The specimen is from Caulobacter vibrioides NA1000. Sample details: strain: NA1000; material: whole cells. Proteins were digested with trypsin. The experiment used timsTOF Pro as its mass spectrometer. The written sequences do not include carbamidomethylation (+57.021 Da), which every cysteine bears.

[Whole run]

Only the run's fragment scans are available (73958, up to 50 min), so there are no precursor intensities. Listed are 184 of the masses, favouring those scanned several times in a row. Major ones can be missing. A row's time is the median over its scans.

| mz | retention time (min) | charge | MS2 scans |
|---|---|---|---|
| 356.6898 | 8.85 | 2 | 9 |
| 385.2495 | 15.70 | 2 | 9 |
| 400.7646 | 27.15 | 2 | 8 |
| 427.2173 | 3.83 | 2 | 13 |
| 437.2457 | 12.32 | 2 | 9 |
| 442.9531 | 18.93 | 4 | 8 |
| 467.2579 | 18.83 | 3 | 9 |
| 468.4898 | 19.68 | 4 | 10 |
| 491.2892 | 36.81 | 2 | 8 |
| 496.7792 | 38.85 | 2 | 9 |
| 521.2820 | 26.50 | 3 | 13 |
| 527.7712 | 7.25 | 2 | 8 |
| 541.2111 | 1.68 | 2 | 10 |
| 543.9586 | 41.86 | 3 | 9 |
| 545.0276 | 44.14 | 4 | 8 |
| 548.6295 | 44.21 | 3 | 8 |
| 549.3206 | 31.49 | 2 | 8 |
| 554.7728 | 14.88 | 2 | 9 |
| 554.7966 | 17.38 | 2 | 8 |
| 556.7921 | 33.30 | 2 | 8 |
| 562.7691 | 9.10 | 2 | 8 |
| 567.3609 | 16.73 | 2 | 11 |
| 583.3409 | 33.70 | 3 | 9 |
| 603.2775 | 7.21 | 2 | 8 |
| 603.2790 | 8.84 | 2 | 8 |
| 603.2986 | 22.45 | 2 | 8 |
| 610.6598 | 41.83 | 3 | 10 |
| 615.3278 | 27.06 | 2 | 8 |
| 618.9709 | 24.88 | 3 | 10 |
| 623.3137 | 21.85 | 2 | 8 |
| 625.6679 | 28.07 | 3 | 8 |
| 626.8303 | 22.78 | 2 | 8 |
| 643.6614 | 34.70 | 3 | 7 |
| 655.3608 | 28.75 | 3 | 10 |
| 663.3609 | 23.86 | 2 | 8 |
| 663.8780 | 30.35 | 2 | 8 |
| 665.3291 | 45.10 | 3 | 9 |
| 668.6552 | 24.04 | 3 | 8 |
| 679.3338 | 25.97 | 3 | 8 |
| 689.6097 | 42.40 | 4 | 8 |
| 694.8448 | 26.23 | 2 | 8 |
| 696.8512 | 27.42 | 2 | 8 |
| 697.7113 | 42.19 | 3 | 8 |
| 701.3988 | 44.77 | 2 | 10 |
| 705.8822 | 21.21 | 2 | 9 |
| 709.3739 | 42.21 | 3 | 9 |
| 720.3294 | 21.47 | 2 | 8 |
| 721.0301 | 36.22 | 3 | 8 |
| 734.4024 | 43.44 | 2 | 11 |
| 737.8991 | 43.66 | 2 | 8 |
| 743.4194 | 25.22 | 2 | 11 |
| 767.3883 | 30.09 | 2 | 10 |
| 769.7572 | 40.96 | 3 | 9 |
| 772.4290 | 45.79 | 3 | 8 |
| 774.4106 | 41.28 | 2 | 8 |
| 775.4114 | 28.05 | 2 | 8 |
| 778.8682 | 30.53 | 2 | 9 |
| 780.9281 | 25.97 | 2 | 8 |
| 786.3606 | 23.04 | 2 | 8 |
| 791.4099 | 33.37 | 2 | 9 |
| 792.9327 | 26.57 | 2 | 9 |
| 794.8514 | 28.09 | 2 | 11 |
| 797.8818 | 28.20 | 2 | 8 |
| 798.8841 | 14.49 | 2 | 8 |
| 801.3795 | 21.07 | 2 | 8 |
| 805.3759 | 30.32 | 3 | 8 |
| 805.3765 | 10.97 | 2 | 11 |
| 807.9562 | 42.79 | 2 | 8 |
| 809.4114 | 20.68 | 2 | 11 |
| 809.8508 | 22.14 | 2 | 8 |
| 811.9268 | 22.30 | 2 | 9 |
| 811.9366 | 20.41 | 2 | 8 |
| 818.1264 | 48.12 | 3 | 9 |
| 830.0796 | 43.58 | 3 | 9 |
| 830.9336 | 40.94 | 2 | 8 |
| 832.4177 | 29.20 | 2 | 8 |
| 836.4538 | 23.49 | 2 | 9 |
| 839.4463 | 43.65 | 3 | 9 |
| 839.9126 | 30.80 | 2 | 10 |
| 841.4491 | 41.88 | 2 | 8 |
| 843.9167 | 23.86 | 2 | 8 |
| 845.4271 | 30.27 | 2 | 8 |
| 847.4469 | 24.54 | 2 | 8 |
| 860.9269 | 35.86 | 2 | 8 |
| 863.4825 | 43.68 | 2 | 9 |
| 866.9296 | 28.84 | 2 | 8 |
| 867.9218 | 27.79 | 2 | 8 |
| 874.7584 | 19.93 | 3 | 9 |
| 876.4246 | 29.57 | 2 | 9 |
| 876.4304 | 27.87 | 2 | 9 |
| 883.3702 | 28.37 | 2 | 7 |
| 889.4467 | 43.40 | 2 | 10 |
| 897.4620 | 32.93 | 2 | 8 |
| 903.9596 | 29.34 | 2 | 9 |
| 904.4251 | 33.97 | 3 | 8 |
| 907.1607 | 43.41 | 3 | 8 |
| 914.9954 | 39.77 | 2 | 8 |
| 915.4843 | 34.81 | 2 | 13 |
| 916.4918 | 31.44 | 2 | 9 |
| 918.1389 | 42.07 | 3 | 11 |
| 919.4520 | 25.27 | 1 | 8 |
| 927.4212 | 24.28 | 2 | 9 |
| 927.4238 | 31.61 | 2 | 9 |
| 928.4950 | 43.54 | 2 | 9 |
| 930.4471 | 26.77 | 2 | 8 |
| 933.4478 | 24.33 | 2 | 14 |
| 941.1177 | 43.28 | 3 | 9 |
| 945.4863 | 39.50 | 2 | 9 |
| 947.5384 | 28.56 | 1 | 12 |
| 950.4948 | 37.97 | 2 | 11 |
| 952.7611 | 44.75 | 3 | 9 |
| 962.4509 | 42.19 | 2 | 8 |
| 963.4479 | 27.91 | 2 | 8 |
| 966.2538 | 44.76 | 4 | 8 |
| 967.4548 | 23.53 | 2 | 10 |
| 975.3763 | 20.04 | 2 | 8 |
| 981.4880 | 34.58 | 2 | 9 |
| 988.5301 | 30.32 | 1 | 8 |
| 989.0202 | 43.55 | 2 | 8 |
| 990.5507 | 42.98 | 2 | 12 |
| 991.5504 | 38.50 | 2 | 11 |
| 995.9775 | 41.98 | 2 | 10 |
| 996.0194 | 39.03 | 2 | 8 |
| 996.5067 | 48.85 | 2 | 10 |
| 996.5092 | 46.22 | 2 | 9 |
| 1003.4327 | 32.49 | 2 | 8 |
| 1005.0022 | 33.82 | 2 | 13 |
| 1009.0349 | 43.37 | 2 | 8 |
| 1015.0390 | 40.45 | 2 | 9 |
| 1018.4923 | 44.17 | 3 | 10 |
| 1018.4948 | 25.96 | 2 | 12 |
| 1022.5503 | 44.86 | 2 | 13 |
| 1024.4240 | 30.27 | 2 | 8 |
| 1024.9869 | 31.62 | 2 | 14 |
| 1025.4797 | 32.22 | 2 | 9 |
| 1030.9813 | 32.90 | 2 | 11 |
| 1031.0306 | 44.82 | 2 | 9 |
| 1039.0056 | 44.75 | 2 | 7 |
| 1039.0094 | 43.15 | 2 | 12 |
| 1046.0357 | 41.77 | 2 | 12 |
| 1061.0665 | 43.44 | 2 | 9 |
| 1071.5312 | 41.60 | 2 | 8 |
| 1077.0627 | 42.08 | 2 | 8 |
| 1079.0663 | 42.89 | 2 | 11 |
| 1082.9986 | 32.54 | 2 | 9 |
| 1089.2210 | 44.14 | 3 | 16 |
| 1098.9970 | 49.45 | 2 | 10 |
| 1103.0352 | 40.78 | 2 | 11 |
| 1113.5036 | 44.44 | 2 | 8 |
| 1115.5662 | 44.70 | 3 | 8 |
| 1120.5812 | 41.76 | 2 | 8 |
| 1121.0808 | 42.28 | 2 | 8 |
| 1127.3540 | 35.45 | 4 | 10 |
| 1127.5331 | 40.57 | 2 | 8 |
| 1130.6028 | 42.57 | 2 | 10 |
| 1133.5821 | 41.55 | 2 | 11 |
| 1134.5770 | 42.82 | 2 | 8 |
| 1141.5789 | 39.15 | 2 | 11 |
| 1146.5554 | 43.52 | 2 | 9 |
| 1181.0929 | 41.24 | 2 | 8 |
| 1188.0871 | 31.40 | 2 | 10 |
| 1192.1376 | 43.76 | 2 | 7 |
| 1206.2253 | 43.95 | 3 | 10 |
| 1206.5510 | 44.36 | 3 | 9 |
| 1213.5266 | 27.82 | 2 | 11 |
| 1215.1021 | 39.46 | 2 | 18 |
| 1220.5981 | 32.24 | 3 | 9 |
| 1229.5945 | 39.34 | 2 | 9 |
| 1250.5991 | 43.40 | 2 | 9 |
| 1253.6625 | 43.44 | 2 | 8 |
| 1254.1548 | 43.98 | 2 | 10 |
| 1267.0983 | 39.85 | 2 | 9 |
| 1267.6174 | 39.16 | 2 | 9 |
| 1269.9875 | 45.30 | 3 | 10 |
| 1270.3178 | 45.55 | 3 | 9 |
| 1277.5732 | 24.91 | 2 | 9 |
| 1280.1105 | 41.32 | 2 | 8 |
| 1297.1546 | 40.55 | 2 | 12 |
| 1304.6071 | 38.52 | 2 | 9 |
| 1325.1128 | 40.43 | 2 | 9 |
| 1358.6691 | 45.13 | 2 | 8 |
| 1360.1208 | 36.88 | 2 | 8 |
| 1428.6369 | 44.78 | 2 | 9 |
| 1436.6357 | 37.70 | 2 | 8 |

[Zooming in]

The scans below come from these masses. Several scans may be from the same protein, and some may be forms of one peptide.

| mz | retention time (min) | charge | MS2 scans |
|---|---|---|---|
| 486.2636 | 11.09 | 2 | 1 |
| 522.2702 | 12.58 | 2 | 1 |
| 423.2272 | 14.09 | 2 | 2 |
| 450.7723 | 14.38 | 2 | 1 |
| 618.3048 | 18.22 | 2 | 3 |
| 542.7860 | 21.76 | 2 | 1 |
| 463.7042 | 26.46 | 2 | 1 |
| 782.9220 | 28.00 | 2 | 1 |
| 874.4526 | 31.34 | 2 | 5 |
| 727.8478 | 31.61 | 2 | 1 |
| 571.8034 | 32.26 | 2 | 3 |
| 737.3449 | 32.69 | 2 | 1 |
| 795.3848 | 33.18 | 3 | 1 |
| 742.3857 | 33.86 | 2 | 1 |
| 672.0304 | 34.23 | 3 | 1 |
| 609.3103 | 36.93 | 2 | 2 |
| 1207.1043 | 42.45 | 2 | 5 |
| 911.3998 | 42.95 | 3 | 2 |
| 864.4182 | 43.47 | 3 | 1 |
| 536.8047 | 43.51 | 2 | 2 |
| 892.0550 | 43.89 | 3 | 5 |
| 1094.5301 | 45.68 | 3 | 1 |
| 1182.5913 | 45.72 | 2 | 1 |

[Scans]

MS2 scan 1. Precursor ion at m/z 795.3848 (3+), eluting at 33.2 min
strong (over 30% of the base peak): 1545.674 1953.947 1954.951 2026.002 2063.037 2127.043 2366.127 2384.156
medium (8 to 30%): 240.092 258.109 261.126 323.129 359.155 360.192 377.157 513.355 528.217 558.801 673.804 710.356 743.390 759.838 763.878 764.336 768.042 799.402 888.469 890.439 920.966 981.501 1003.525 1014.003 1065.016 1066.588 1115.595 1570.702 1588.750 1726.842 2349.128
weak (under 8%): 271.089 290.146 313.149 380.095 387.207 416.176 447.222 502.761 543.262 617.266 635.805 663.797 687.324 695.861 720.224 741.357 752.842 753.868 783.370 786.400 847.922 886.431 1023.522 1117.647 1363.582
Peaks accounted for:
y4 513.36
y6 +DD 743.39
y7 +M[Oxidation] 890.44
y8 +I 1003.53
y9²⁺ +I 558.80
y13²⁺ 763.88
y14²⁺ +A 799.40
y15 +E 1726.84
y17 +DL 1954.95
y18 +A 2026.00
y19 +T 2127.04
b2 +EQ 258.11
b3 +T 359.16
y19-CH4SO 2063.04
int QTAD 416.18
Top hit: EQTADLEAHGTDIIM[Oxidation]DDIKPR, 99%
From: HATPase superfamily protein (CCNA_01083, A0A0H3C7A1)

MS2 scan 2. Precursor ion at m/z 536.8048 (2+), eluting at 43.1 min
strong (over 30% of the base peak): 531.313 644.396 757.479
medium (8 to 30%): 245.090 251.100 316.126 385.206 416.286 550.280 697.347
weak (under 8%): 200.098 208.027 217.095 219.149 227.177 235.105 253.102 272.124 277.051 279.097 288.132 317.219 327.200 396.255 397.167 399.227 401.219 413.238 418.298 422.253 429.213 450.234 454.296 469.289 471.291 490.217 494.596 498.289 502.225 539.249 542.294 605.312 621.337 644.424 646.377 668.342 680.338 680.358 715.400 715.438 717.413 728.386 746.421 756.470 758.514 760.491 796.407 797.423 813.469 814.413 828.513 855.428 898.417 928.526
Peaks accounted for:
y3 +GLK 317.22
y4 +V 416.29
y5 +D 531.31
y6 +I 644.40
y7 +I 757.48
y8 +A 828.51
b2 +D[Dehydrated]F 245.09
b3 +A 316.13
b4 +I 429.21
b5 +I 542.29
a2 217.10
a3 288.13
a4 401.22
int DVG 272.12
int IDVG 385.21
int AIID 413.24
Top hit: D[Dehydrated]FAIIDVGLK, 90%
From: 30S ribosomal protein S1 (CCNA_03702, A0A0H3CCW5)

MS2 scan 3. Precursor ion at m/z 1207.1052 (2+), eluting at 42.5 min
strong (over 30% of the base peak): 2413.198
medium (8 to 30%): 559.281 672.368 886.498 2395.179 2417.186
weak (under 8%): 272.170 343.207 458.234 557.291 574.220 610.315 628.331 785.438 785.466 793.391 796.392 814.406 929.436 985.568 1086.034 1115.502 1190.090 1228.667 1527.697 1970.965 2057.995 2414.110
Peaks accounted for:
y2 +PR 272.17
y3 +A 343.21
y4 +D 458.23
y5 +T 559.28
y6 +L 672.37
y7 +I 785.44
y8 +T 886.50
y9 +V 985.57
y18 1970.97
y19 +S 2058.00
y20²⁺ +I 1086.03
b5 557.29
b6 +A 628.33
b7 +W 814.41
b8 +D 929.44
b10 +AD 1115.50
b14 1527.70
b6-H2O 610.32
b7-H2O 796.39
prec 2413.20
Top hit: ELISNAWDADAQNVTILTDAPR, 99%
From: HATPase superfamily protein (CCNA_01083, A0A0H3C7A1)

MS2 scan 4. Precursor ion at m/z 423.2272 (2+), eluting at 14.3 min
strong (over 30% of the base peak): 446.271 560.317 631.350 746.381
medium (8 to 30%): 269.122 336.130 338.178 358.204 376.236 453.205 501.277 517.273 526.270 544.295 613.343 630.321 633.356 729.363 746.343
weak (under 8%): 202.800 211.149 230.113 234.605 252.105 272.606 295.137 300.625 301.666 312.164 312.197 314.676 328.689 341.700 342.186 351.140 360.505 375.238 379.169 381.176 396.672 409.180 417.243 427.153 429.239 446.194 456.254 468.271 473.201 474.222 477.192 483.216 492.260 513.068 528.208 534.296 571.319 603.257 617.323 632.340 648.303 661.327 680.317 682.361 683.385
Peaks accounted for:
y3 +TVR 375.24
y4 +A 446.27
y5 +N 560.32
y6 +A 631.35
y7 +D 746.38
y3-NH3 358.20
y4-NH3 429.24
y6-H2O 613.34
y7-NH3 729.36
b5-H2O 453.21
Top hit: VDANATVR, 99%
From: HATPase superfamily protein (CCNA_01083, A0A0H3C7A1)

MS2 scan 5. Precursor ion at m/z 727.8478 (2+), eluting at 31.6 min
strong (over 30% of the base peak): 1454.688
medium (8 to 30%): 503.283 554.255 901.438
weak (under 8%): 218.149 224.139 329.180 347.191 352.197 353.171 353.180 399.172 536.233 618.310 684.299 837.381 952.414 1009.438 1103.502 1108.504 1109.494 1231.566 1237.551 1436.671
Peaks accounted for: none made
Top hit: unidentified

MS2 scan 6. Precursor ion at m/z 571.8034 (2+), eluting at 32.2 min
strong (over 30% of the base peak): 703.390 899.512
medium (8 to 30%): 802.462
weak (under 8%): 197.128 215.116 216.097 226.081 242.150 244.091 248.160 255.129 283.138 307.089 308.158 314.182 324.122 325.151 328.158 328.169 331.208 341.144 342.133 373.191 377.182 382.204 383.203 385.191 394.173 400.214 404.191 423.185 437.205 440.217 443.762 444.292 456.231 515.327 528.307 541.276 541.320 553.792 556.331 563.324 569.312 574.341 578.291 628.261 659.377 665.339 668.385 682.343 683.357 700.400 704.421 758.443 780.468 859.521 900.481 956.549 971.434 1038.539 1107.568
Peaks accounted for:
y3 +VGR 331.21
y4 +I 444.29
y5 +A 515.33
y7 +MG 703.39
y8 +V 802.46
y9 +P 899.51
b2 +NE 244.09
b3 +P 341.14
b4 +V 440.22
y2-NH3 215.12
y3-NH3 314.18
b2-H2O 226.08
b3-NH3 324.12
b4-NH3 423.19
a2 216.10
int PV 197.13
int GAI 242.15
int PVM 328.17
int MGAI 373.19
int PVMG 385.19
int PVMGAI 569.31
Top hit: NEPVMGAIVGR, 99%
From: 30S ribosomal protein S1 (CCNA_03702, A0A0H3CCW5)

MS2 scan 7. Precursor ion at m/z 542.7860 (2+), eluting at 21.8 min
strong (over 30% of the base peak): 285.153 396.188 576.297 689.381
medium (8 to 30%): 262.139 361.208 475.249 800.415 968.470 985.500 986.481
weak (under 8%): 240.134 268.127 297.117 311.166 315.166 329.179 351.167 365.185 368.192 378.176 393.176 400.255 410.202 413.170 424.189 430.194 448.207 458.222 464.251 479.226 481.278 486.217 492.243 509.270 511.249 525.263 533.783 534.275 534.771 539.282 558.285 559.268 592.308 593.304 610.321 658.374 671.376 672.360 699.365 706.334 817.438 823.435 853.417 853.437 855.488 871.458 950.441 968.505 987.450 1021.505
Peaks accounted for:
y2 +DK 262.14
y3 +V 361.21
y4 +N 475.25
y5 +T 576.30
y6 +I 689.38
y7 +Q 817.44
y9 +D[Dehydrated]A 985.50
b3 +VD[Dehydrated]A 268.13
b4 +Q 396.19
b5 +I 509.27
b6 +T 610.32
b8 +NV 823.44
y4-NH3 458.22
y5-H2O 558.29
y5-NH3 559.27
y6-H2O 671.38
y6-NH3 672.36
y7-NH3 800.42
y8-NH3 871.46
y9-NH3 968.47
b4-H2O 378.18
b5-NH3 492.24
b6-H2O 592.31
a3 240.13
a4 368.19
a5 481.28
prec-H2O²⁺ 533.78
prec-NH3²⁺ 534.28
int D[Dehydrated]AQ 297.12
int TNV 315.17
int ITN 329.18
int D[Dehydrated]AQI 410.20
int TNVD 430.19
Top hit: VD[Dehydrated]AQITNVDK, 85% / other, 15%
From: 30S ribosomal protein S1 (CCNA_03702, A0A0H3CCW5)

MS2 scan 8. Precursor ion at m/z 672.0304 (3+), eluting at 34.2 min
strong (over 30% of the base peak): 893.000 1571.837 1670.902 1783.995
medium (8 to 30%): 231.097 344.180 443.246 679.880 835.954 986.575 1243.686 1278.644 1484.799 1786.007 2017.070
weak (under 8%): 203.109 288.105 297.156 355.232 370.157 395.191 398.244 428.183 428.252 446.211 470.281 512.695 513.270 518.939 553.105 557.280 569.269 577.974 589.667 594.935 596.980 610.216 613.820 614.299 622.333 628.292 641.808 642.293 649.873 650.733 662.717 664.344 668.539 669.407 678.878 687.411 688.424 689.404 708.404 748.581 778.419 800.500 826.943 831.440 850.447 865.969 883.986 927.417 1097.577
Peaks accounted for:
y6 687.41
y7 +I 800.50
y9 +GE 986.58
y11²⁺ +QE 622.33
y12²⁺ +L 678.88
y13 +Q 1484.80
y14 +S 1571.84
y15 +V 1670.90
y15²⁺ 835.95
y16 +L 1784.00
b2 +TE 231.10
b3 +L 344.18
b4 +V 443.25
y6-H2O 669.41
y10-H2O 1097.58
y11-NH3²⁺ 613.82
y15-H2O²⁺ 826.94
y16-NH3²⁺ 883.99
int LVSQ 428.25
Top hit: TELVSQLQEGEIREGVVK, 99%
From: 30S ribosomal protein S1 (CCNA_03702, A0A0H3CCW5)

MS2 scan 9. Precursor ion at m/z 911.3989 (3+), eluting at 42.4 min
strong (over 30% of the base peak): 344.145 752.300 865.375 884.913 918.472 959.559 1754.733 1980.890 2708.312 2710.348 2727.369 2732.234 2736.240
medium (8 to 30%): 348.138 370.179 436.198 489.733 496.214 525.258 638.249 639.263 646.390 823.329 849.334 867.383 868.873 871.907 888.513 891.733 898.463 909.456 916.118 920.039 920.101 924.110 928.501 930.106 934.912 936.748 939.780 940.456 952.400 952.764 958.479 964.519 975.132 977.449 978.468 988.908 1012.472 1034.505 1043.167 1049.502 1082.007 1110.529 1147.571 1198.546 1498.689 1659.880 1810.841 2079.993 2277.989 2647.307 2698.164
Peaks accounted for:
y4 436.20
y6 +DS 638.25
y7 +N 752.30
y8 +L 865.38
y9 +L 978.47
y9²⁺ 489.73
y10 +A 1049.50
y10²⁺ 525.26
y18²⁺ 1012.47
b17 1980.89
Top hit: [Acetyl]-ADDMSFNPTRDDFEALLNDSM[Oxidation]GGR, 90%
From: 30S ribosomal protein S1 (CCNA_03702, A0A0H3CCW5)

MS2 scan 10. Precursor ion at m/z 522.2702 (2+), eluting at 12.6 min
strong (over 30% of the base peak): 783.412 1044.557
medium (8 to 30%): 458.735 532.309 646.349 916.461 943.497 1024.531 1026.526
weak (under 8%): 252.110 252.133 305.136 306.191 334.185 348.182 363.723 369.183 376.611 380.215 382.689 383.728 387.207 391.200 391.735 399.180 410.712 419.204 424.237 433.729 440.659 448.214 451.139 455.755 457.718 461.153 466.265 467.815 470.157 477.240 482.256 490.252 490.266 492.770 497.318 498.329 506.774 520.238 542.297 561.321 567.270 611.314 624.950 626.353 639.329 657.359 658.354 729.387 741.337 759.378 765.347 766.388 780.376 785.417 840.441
Peaks accounted for:
y6 532.31
y7 +N 646.35
y8 +H 783.41
y8-NH3 766.39
b3-CH4SO 334.19
prec-CH4SO²⁺ 490.27
Top hit: LM[Oxidation]HNIGGSAK, 90%
From: HATPase superfamily protein (CCNA_01083, A0A0H3C7A1)

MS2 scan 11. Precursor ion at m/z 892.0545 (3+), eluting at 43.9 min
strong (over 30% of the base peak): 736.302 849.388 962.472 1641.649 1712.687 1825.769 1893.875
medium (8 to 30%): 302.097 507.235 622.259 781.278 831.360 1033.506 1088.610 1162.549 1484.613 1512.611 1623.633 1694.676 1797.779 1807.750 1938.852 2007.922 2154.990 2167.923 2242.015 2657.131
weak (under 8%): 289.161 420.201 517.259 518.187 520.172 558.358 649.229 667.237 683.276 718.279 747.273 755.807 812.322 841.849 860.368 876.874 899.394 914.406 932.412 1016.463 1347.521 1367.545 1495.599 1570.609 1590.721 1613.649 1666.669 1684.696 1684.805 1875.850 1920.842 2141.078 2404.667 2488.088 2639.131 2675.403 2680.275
Peaks accounted for:
y3 +GGR 289.16
y4 +M 420.20
y5 +S 507.24
y6 +D 622.26
y7 +N 736.30
y8 +L 849.39
y9 +L 962.47
y10 +A 1033.51
y10²⁺ 517.26
y11 +E 1162.55
y17 1893.88
y18 +N 2007.92
y19 +F 2154.99
y20 +S 2242.02
y22 +DM 2488.09
b3 +ADD 302.10
b5 +MS 520.17
b6 +F 667.24
b7 +N 781.28
b12²⁺ 683.28
b13 +F 1512.61
b14 +E 1641.65
b15 +A 1712.69
b16 +L 1825.77
b17 +L 1938.85
b19 +ND 2167.92
y17-H2O 1875.85
b6-H2O 649.23
b12-H2O 1347.52
b14-H2O 1623.63
b14-H2O²⁺ 812.32
b15-H2O 1694.68
b16-H2O 1807.75
b17-H2O 1920.84
a13 1484.61
a14 1613.65
a15 1684.70
a16 1797.78
Top hit: ADDMSFNPTRDDFEALLNDSMGGR, 99%
From: 30S ribosomal protein S1 (CCNA_03702, A0A0H3CCW5)

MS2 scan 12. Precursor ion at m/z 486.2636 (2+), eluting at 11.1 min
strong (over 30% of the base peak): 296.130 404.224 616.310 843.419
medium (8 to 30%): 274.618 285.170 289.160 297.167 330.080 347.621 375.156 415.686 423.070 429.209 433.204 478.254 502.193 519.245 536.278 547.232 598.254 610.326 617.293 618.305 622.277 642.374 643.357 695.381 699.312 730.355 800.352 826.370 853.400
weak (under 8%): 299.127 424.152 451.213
Peaks accounted for:
y3 +TQR 404.22
y4 +D 519.25
y5 +P 616.31
y6 +N 730.36
y7 +I 843.42
Top hit: KINPDTQR, 99%
From: 30S ribosomal protein S1 (CCNA_03702, A0A0H3CCW5)

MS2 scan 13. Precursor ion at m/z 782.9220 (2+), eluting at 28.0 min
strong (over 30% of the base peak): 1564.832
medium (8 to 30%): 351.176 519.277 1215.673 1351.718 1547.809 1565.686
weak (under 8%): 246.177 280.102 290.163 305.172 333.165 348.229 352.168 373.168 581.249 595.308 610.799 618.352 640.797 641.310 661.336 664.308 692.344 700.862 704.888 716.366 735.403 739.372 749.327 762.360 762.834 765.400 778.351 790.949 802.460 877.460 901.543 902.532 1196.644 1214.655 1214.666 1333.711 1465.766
Peaks accounted for:
y2 +VK 246.18
y5 +GDT 519.28
y6 +V 618.35
y8 +LA 802.46
y9 +V 901.54
y12 +PSQ[Deamidated] 1214.67
y13 +H 1351.72
y14 +N 1465.77
b3 +VNH 351.18
b6 +PSQ[Deamidated] 664.31
y12-H2O 1196.64
y13-H2O 1333.71
b3-H2O 333.17
b14-H2O²⁺ 700.86
prec 1564.83
Top hit: VNHPSQ[Deamidated]VLAVGDTVK, 95%
From: 30S ribosomal protein S1 (CCNA_03702, A0A0H3CCW5)

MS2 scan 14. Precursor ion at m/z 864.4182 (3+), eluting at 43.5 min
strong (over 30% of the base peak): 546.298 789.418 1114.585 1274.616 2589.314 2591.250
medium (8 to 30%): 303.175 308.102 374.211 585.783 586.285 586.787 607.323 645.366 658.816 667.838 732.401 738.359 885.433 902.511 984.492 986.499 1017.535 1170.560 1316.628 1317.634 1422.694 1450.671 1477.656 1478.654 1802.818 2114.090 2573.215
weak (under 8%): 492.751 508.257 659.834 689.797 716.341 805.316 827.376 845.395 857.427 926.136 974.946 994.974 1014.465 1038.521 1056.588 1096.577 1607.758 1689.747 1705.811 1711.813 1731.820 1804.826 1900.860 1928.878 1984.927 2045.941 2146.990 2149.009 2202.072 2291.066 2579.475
Peaks accounted for:
y2 +QR 303.18
y3 +A 374.21
y5 +TA 546.30
y6 +V 645.37
y7 +S 732.40
y8 +G 789.42
y9 +L 902.51
y10 +D 1017.54
y11 +P 1114.59
y12 +C 1274.62
y15 +GEF 1607.76
y18 +MFV 1984.93
b5 508.26
b6 +V 607.32
b7 +M 738.36
b8 +F 885.43
b9 +V 984.49
b9²⁺ 492.75
b11 +GE 1170.56
b11²⁺ 585.78
b12 +F 1317.63
b13 +C 1477.66
b15 +PD 1689.75
b16 +L 1802.82
b19 +GSV 2045.94
b20 +T 2146.99
y11-H2O 1096.58
y16-NH3²⁺ 845.40
b18-H2O 1928.88
b19-H2O²⁺ 1014.47
a8 857.43
prec 2591.25
b11²⁺+i 586.29
b11²⁺+2i 586.79
b13+i 1478.65
Top hit: GLEHAVMFVGEFCPDLGSVTAAQR, 99%
From: HATPase superfamily protein (CCNA_01083, A0A0H3C7A1)

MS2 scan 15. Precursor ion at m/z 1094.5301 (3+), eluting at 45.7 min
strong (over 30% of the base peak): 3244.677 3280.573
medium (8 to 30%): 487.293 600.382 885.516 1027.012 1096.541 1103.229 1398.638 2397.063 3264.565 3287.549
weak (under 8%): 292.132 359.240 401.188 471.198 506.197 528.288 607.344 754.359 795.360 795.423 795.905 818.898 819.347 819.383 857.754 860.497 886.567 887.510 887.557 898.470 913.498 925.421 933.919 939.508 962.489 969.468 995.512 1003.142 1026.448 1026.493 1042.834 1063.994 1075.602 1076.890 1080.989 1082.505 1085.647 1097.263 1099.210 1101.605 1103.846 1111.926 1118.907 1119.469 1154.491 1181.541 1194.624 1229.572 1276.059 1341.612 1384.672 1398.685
Peaks accounted for:
y3 +ALR 359.24
y5 +GA 487.29
y6 +L 600.38
y9 +GDI 885.52
y11 +SL 1085.65
y13²⁺ +GA 607.34
y17²⁺ 795.42
b17²⁺ 933.92
b23 2397.06
b26²⁺ +GDI 1341.61
b17-NH3²⁺ 925.42
b19-NH3²⁺ 1026.45
b25-H2O²⁺ 1276.06
Top hit: SLEMAEEKEAIEQFGSSDSGASLGDILGAALR, 90%
From: 30S ribosomal protein S1 (CCNA_03702, A0A0H3CCW5)

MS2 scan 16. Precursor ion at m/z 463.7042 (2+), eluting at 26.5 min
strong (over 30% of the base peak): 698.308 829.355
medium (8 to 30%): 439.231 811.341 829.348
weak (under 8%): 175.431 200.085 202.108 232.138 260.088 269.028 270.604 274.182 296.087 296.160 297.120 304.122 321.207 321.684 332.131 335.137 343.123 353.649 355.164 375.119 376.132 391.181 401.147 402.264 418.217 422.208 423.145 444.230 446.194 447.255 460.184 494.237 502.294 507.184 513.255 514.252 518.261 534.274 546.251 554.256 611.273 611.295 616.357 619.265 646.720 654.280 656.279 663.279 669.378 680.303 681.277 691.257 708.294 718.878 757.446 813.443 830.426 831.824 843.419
Peaks accounted for:
y3 +TYR 439.23
y4 +D 554.26
y5 +G 611.27
y6 +S 698.31
y7 +M 829.35
y3-NH3 422.21
y6-H2O 680.30
y6-NH3 681.28
y7-H2O 811.34
int SGD 260.09
Top hit: PMSGDTYR, 99%
From: 30S ribosomal protein S1 (CCNA_03702, A0A0H3CCW5)

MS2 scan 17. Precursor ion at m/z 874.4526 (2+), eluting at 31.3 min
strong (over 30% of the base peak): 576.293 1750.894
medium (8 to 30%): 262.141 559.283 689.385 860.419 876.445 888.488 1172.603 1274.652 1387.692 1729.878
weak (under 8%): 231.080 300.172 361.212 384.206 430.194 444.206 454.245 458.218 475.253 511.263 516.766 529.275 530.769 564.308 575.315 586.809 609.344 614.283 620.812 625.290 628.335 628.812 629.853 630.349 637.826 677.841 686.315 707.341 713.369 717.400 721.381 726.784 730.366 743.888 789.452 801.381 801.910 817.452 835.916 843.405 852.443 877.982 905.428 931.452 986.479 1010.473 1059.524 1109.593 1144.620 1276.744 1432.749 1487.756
Compared with scan 7, the neutral mass is about 663.33 Da heavier. Shared peaks include that scan's y2, y3, y4, y5, y6 and y7. Moved by the same mass: scan 7's b3 to 931.45 (b9 here), b4 to 1059.52 (b10 here), b5 to 1172.60 (b11 here).
Peaks accounted for:
y2 +DK 262.14
y3 +V 361.21
y4 +N 475.25
y5 +T 576.29
y6 +I 689.39
y7 +Q 817.45
y8 +A 888.49
y11²⁺ +RVD 629.85
b8 860.42
b9 +A 931.45
b10 +Q 1059.52
b11 +I 1172.60
b11²⁺ 586.81
b13 +TN 1387.69
b14²⁺ +V 743.89
y4-NH3 458.22
y5-NH3 559.28
y9-NH3 986.48
y13-NH3²⁺ 707.34
b3-H2O 300.17
b8-NH3 843.41
b12-H2O²⁺ 628.34
b12-NH3²⁺ 628.81
a11 1144.62
int TNVD 430.19
y11²⁺+i 630.35
Top hit: FAVGDRVDAQITNVDK, 99%
From: 30S ribosomal protein S1 (CCNA_03702, A0A0H3CCW5)

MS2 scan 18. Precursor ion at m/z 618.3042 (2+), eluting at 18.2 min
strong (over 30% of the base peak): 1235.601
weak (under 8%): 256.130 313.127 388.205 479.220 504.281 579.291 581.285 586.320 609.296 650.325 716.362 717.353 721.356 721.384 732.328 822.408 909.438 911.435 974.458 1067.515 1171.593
Peaks accounted for:
y5 579.29
y6 +A 650.33
y7 +A 721.36
y8 +T 822.41
y9 +S 909.44
y11 +SA 1067.52
b3 +PAS 256.13
b11 974.46
prec-H2O²⁺ 609.30
prec 1235.60
Top hit: PASASTAAGLM[Oxidation]SR, 90%
From: 2-oxoglutarate dehydrogenase E1 component (sucA, A0A0H3C4B5)

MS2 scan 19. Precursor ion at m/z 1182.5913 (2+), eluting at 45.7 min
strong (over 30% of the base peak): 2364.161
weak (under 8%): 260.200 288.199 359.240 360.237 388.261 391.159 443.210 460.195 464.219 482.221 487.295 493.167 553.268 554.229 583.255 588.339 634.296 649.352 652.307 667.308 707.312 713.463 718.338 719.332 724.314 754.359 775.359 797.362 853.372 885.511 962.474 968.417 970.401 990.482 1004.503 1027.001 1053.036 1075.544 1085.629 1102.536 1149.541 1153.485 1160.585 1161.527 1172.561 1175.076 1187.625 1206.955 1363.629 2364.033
Compared with scan 15, the neutral mass is about 917.40 Da lighter. The peaks in common include that scan's y3, y5, y9 and y11.
Peaks accounted for:
y2 +LR 288.20
y3 +A 359.24
y5 +GA 487.30
y7 +IL 713.46
y9 +GD 885.51
y11 +SL 1085.63
b4 443.21
b6 +QF 718.34
b7 +G 775.36
b5-H2O 553.27
prec 2364.16
Top hit: EAIEQFGSSDSGASLGDILGAALR, 90%
From: 30S ribosomal protein S1 (CCNA_03702, A0A0H3CCW5)

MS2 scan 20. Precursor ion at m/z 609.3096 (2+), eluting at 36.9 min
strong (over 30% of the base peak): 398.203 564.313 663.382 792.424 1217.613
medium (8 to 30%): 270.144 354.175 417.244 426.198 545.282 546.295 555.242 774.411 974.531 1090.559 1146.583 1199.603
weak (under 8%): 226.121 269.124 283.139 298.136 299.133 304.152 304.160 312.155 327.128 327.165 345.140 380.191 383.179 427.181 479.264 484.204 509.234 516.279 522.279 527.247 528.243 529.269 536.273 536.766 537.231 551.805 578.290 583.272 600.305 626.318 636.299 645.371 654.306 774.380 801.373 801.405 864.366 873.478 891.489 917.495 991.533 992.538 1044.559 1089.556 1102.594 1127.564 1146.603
Peaks accounted for:
y2 +ER 304.16
y3 +L 417.24
y4 +F 564.31
y5 +V 663.38
y6 +E 792.42
y7 +V 891.49
y8 +T[Dehydrated] 974.53
y9 +D 1089.56
y9²⁺ 545.28
y10 +G 1146.58
b4 327.13
b5 +V 426.20
b6 +E 555.24
b7 +V 654.31
b8 +F 801.37
y4-H2O 546.30
y5-H2O 645.37
y6-H2O 774.41
y7-H2O 873.48
y9-H2O²⁺ 536.27
y9-NH3²⁺ 536.77
b6-H2O 537.23
b7-H2O 636.30
a4 299.13
a5 398.20
a6 527.25
prec-H2O²⁺ 600.31
prec 1217.61
int T[Dehydrated]VE 312.16
int DT[Dehydrated]VE 427.18
Top hit: AGDT[Dehydrated]VEVFLER, 45% / AGD[Dehydrated]TVEVFLER, 35% / AGDTVE[Dehydrated]VFLER, 5% / other, 15%
The doubt is over which residue is modified.
From: 30S ribosomal protein S1 (CCNA_03702, A0A0H3CCW5)

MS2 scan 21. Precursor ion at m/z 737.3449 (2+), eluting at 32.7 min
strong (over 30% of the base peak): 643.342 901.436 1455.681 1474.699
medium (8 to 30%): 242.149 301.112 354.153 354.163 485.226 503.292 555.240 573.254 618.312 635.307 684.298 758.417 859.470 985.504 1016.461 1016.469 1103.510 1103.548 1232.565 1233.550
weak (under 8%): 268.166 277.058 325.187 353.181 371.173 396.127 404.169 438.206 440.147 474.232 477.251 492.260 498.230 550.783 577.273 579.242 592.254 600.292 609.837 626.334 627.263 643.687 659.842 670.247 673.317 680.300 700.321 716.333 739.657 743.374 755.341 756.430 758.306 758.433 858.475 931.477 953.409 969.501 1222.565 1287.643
Peaks accounted for:
y5 503.29
y6 +D 618.31
y8 +PW 901.44
y9 +D 1016.47
y10 +S 1103.51
y11 +Q[Deamidated] 1232.57
y12²⁺ +L 673.32
b2 +QL 242.15
b5 +Q[Deamidated]SD 573.25
y6-H2O 600.29
b3-H2O 353.18
b3-NH3 354.16
b5-H2O 555.24
b8-H2O 953.41
int PWDGVE 684.30
Top hit: QLQ[Deamidated]SDPWDGVEAK, 90% / Q[Deamidated]LQSDPWDGVEAK, 5%
The doubt is over which residue is modified.
From: 30S ribosomal protein S1 (CCNA_03702, A0A0H3CCW5)

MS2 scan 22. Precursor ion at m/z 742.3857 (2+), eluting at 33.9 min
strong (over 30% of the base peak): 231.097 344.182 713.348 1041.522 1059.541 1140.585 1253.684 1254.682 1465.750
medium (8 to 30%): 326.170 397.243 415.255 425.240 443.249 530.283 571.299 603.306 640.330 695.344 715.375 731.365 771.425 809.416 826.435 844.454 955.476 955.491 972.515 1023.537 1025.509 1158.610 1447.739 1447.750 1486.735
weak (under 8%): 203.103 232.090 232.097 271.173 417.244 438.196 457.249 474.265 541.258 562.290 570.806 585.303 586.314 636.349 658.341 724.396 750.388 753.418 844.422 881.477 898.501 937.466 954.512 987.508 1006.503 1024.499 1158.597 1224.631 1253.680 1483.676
Peaks accounted for: none made
Top hit: unknown

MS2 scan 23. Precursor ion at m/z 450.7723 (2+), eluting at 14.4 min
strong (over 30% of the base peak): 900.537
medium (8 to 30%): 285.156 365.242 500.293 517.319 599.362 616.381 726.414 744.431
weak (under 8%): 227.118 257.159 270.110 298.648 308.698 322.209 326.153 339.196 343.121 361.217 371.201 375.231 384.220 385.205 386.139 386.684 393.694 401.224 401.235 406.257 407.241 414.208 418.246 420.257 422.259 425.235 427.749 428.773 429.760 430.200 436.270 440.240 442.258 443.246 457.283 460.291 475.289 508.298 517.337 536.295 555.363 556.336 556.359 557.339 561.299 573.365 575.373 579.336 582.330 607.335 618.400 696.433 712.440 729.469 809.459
Peaks accounted for:
y3 +SRR 418.25
y4 +V 517.32
y5 +V 616.38
y5²⁺ 308.70
y6 +I 729.47
y6²⁺ 365.24
y7²⁺ +N 422.26
b3 +GNI 285.16
b4 +V 384.22
b7 +VSR 726.41
y3-NH3 401.22
y4-NH3 500.29
y5-NH3 599.36
y6-NH3 712.44
a3 257.16
prec-NH3²⁺ 442.26
prec 900.54
Top hit: GNIVVSRR, 99%
From: 30S ribosomal protein S1 (CCNA_03702, A0A0H3CCW5)

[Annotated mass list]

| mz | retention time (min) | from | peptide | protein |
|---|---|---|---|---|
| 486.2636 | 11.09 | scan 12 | KINPDTQR | 30S ribosomal protein S1 (A0A0H3CCW5) |
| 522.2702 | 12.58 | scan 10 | LM[Oxidation]HNIGGSAK | HATPase superfamily protein (A0A0H3C7A1) |
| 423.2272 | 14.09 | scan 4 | VDANATVR | HATPase superfamily protein (A0A0H3C7A1) |
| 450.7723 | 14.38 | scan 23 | GNIVVSRR | 30S ribosomal protein S1 (A0A0H3CCW5) |
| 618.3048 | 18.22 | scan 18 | PASASTAAGLM[Oxidation]SR | sucA |
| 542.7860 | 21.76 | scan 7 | VD[Dehydrated]AQITNVDK | 30S ribosomal protein S1 (A0A0H3CCW5) |
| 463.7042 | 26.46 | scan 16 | PMSGDTYR | 30S ribosomal protein S1 (A0A0H3CCW5) |
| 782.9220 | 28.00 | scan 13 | VNHPSQ[Deamidated]VLAVGDTVK | 30S ribosomal protein S1 (A0A0H3CCW5) |
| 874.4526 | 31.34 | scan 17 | FAVGDRVDAQITNVDK | 30S ribosomal protein S1 (A0A0H3CCW5) |
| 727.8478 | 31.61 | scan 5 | unassigned | - |
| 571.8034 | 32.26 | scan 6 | NEPVMGAIVGR | 30S ribosomal protein S1 (A0A0H3CCW5) |
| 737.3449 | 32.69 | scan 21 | QLQ[Deamidated]SDPWDGVEAK (site uncertain) | 30S ribosomal protein S1 (A0A0H3CCW5) |
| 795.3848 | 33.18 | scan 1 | EQTADLEAHGTDIIM[Oxidation]DDIKPR | HATPase superfamily protein (A0A0H3C7A1) |
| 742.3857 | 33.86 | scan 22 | unassigned | - |
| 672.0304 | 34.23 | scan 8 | TELVSQLQEGEIREGVVK | 30S ribosomal protein S1 (A0A0H3CCW5) |
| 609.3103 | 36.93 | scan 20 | AGDT[Dehydrated]VEVFLER (site uncertain) | 30S ribosomal protein S1 (A0A0H3CCW5) |
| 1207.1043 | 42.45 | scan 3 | ELISNAWDADAQNVTILTDAPR | HATPase superfamily protein (A0A0H3C7A1) |
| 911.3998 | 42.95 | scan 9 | [Acetyl]-ADDMSFNPTRDDFEALLNDSM[Oxidation]GGR | 30S ribosomal protein S1 (A0A0H3CCW5) |
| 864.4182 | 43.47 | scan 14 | GLEHAVMFVGEFCPDLGSVTAAQR | HATPase superfamily protein (A0A0H3C7A1) |
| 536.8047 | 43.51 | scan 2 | D[Dehydrated]FAIIDVGLK | 30S ribosomal protein S1 (A0A0H3CCW5) |
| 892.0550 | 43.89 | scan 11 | ADDMSFNPTRDDFEALLNDSMGGR | 30S ribosomal protein S1 (A0A0H3CCW5) |
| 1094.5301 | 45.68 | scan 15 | SLEMAEEKEAIEQFGSSDSGASLGDILGAALR | 30S ribosomal protein S1 (A0A0H3CCW5) |
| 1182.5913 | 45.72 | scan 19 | EAIEQFGSSDSGASLGDILGAALR | 30S ribosomal protein S1 (A0A0H3CCW5) |

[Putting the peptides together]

- Scans 1, 3, 4, 10 and 14: 5 peptides of HATPase superfamily protein (CCNA_01083, A0A0H3C7A1). These scans cover residues 60-81, 102-111, 200-220, 366-373 and 420-443 of its 663 residues.
- Scans 2, 6, 7, 8, 9, 11, 12, 13, 15, 16, 17, 19, 20, 21 and 23: 14 peptides of 30S ribosomal protein S1 (CCNA_03702, A0A0H3CCW5). These scans cover residues 2-25, 43-52, 74-84, 115-125, 174-181, 193-210, 238-252, 257-264, 271-283, 450-457, 506-521 and 532-563 of its 569 residues.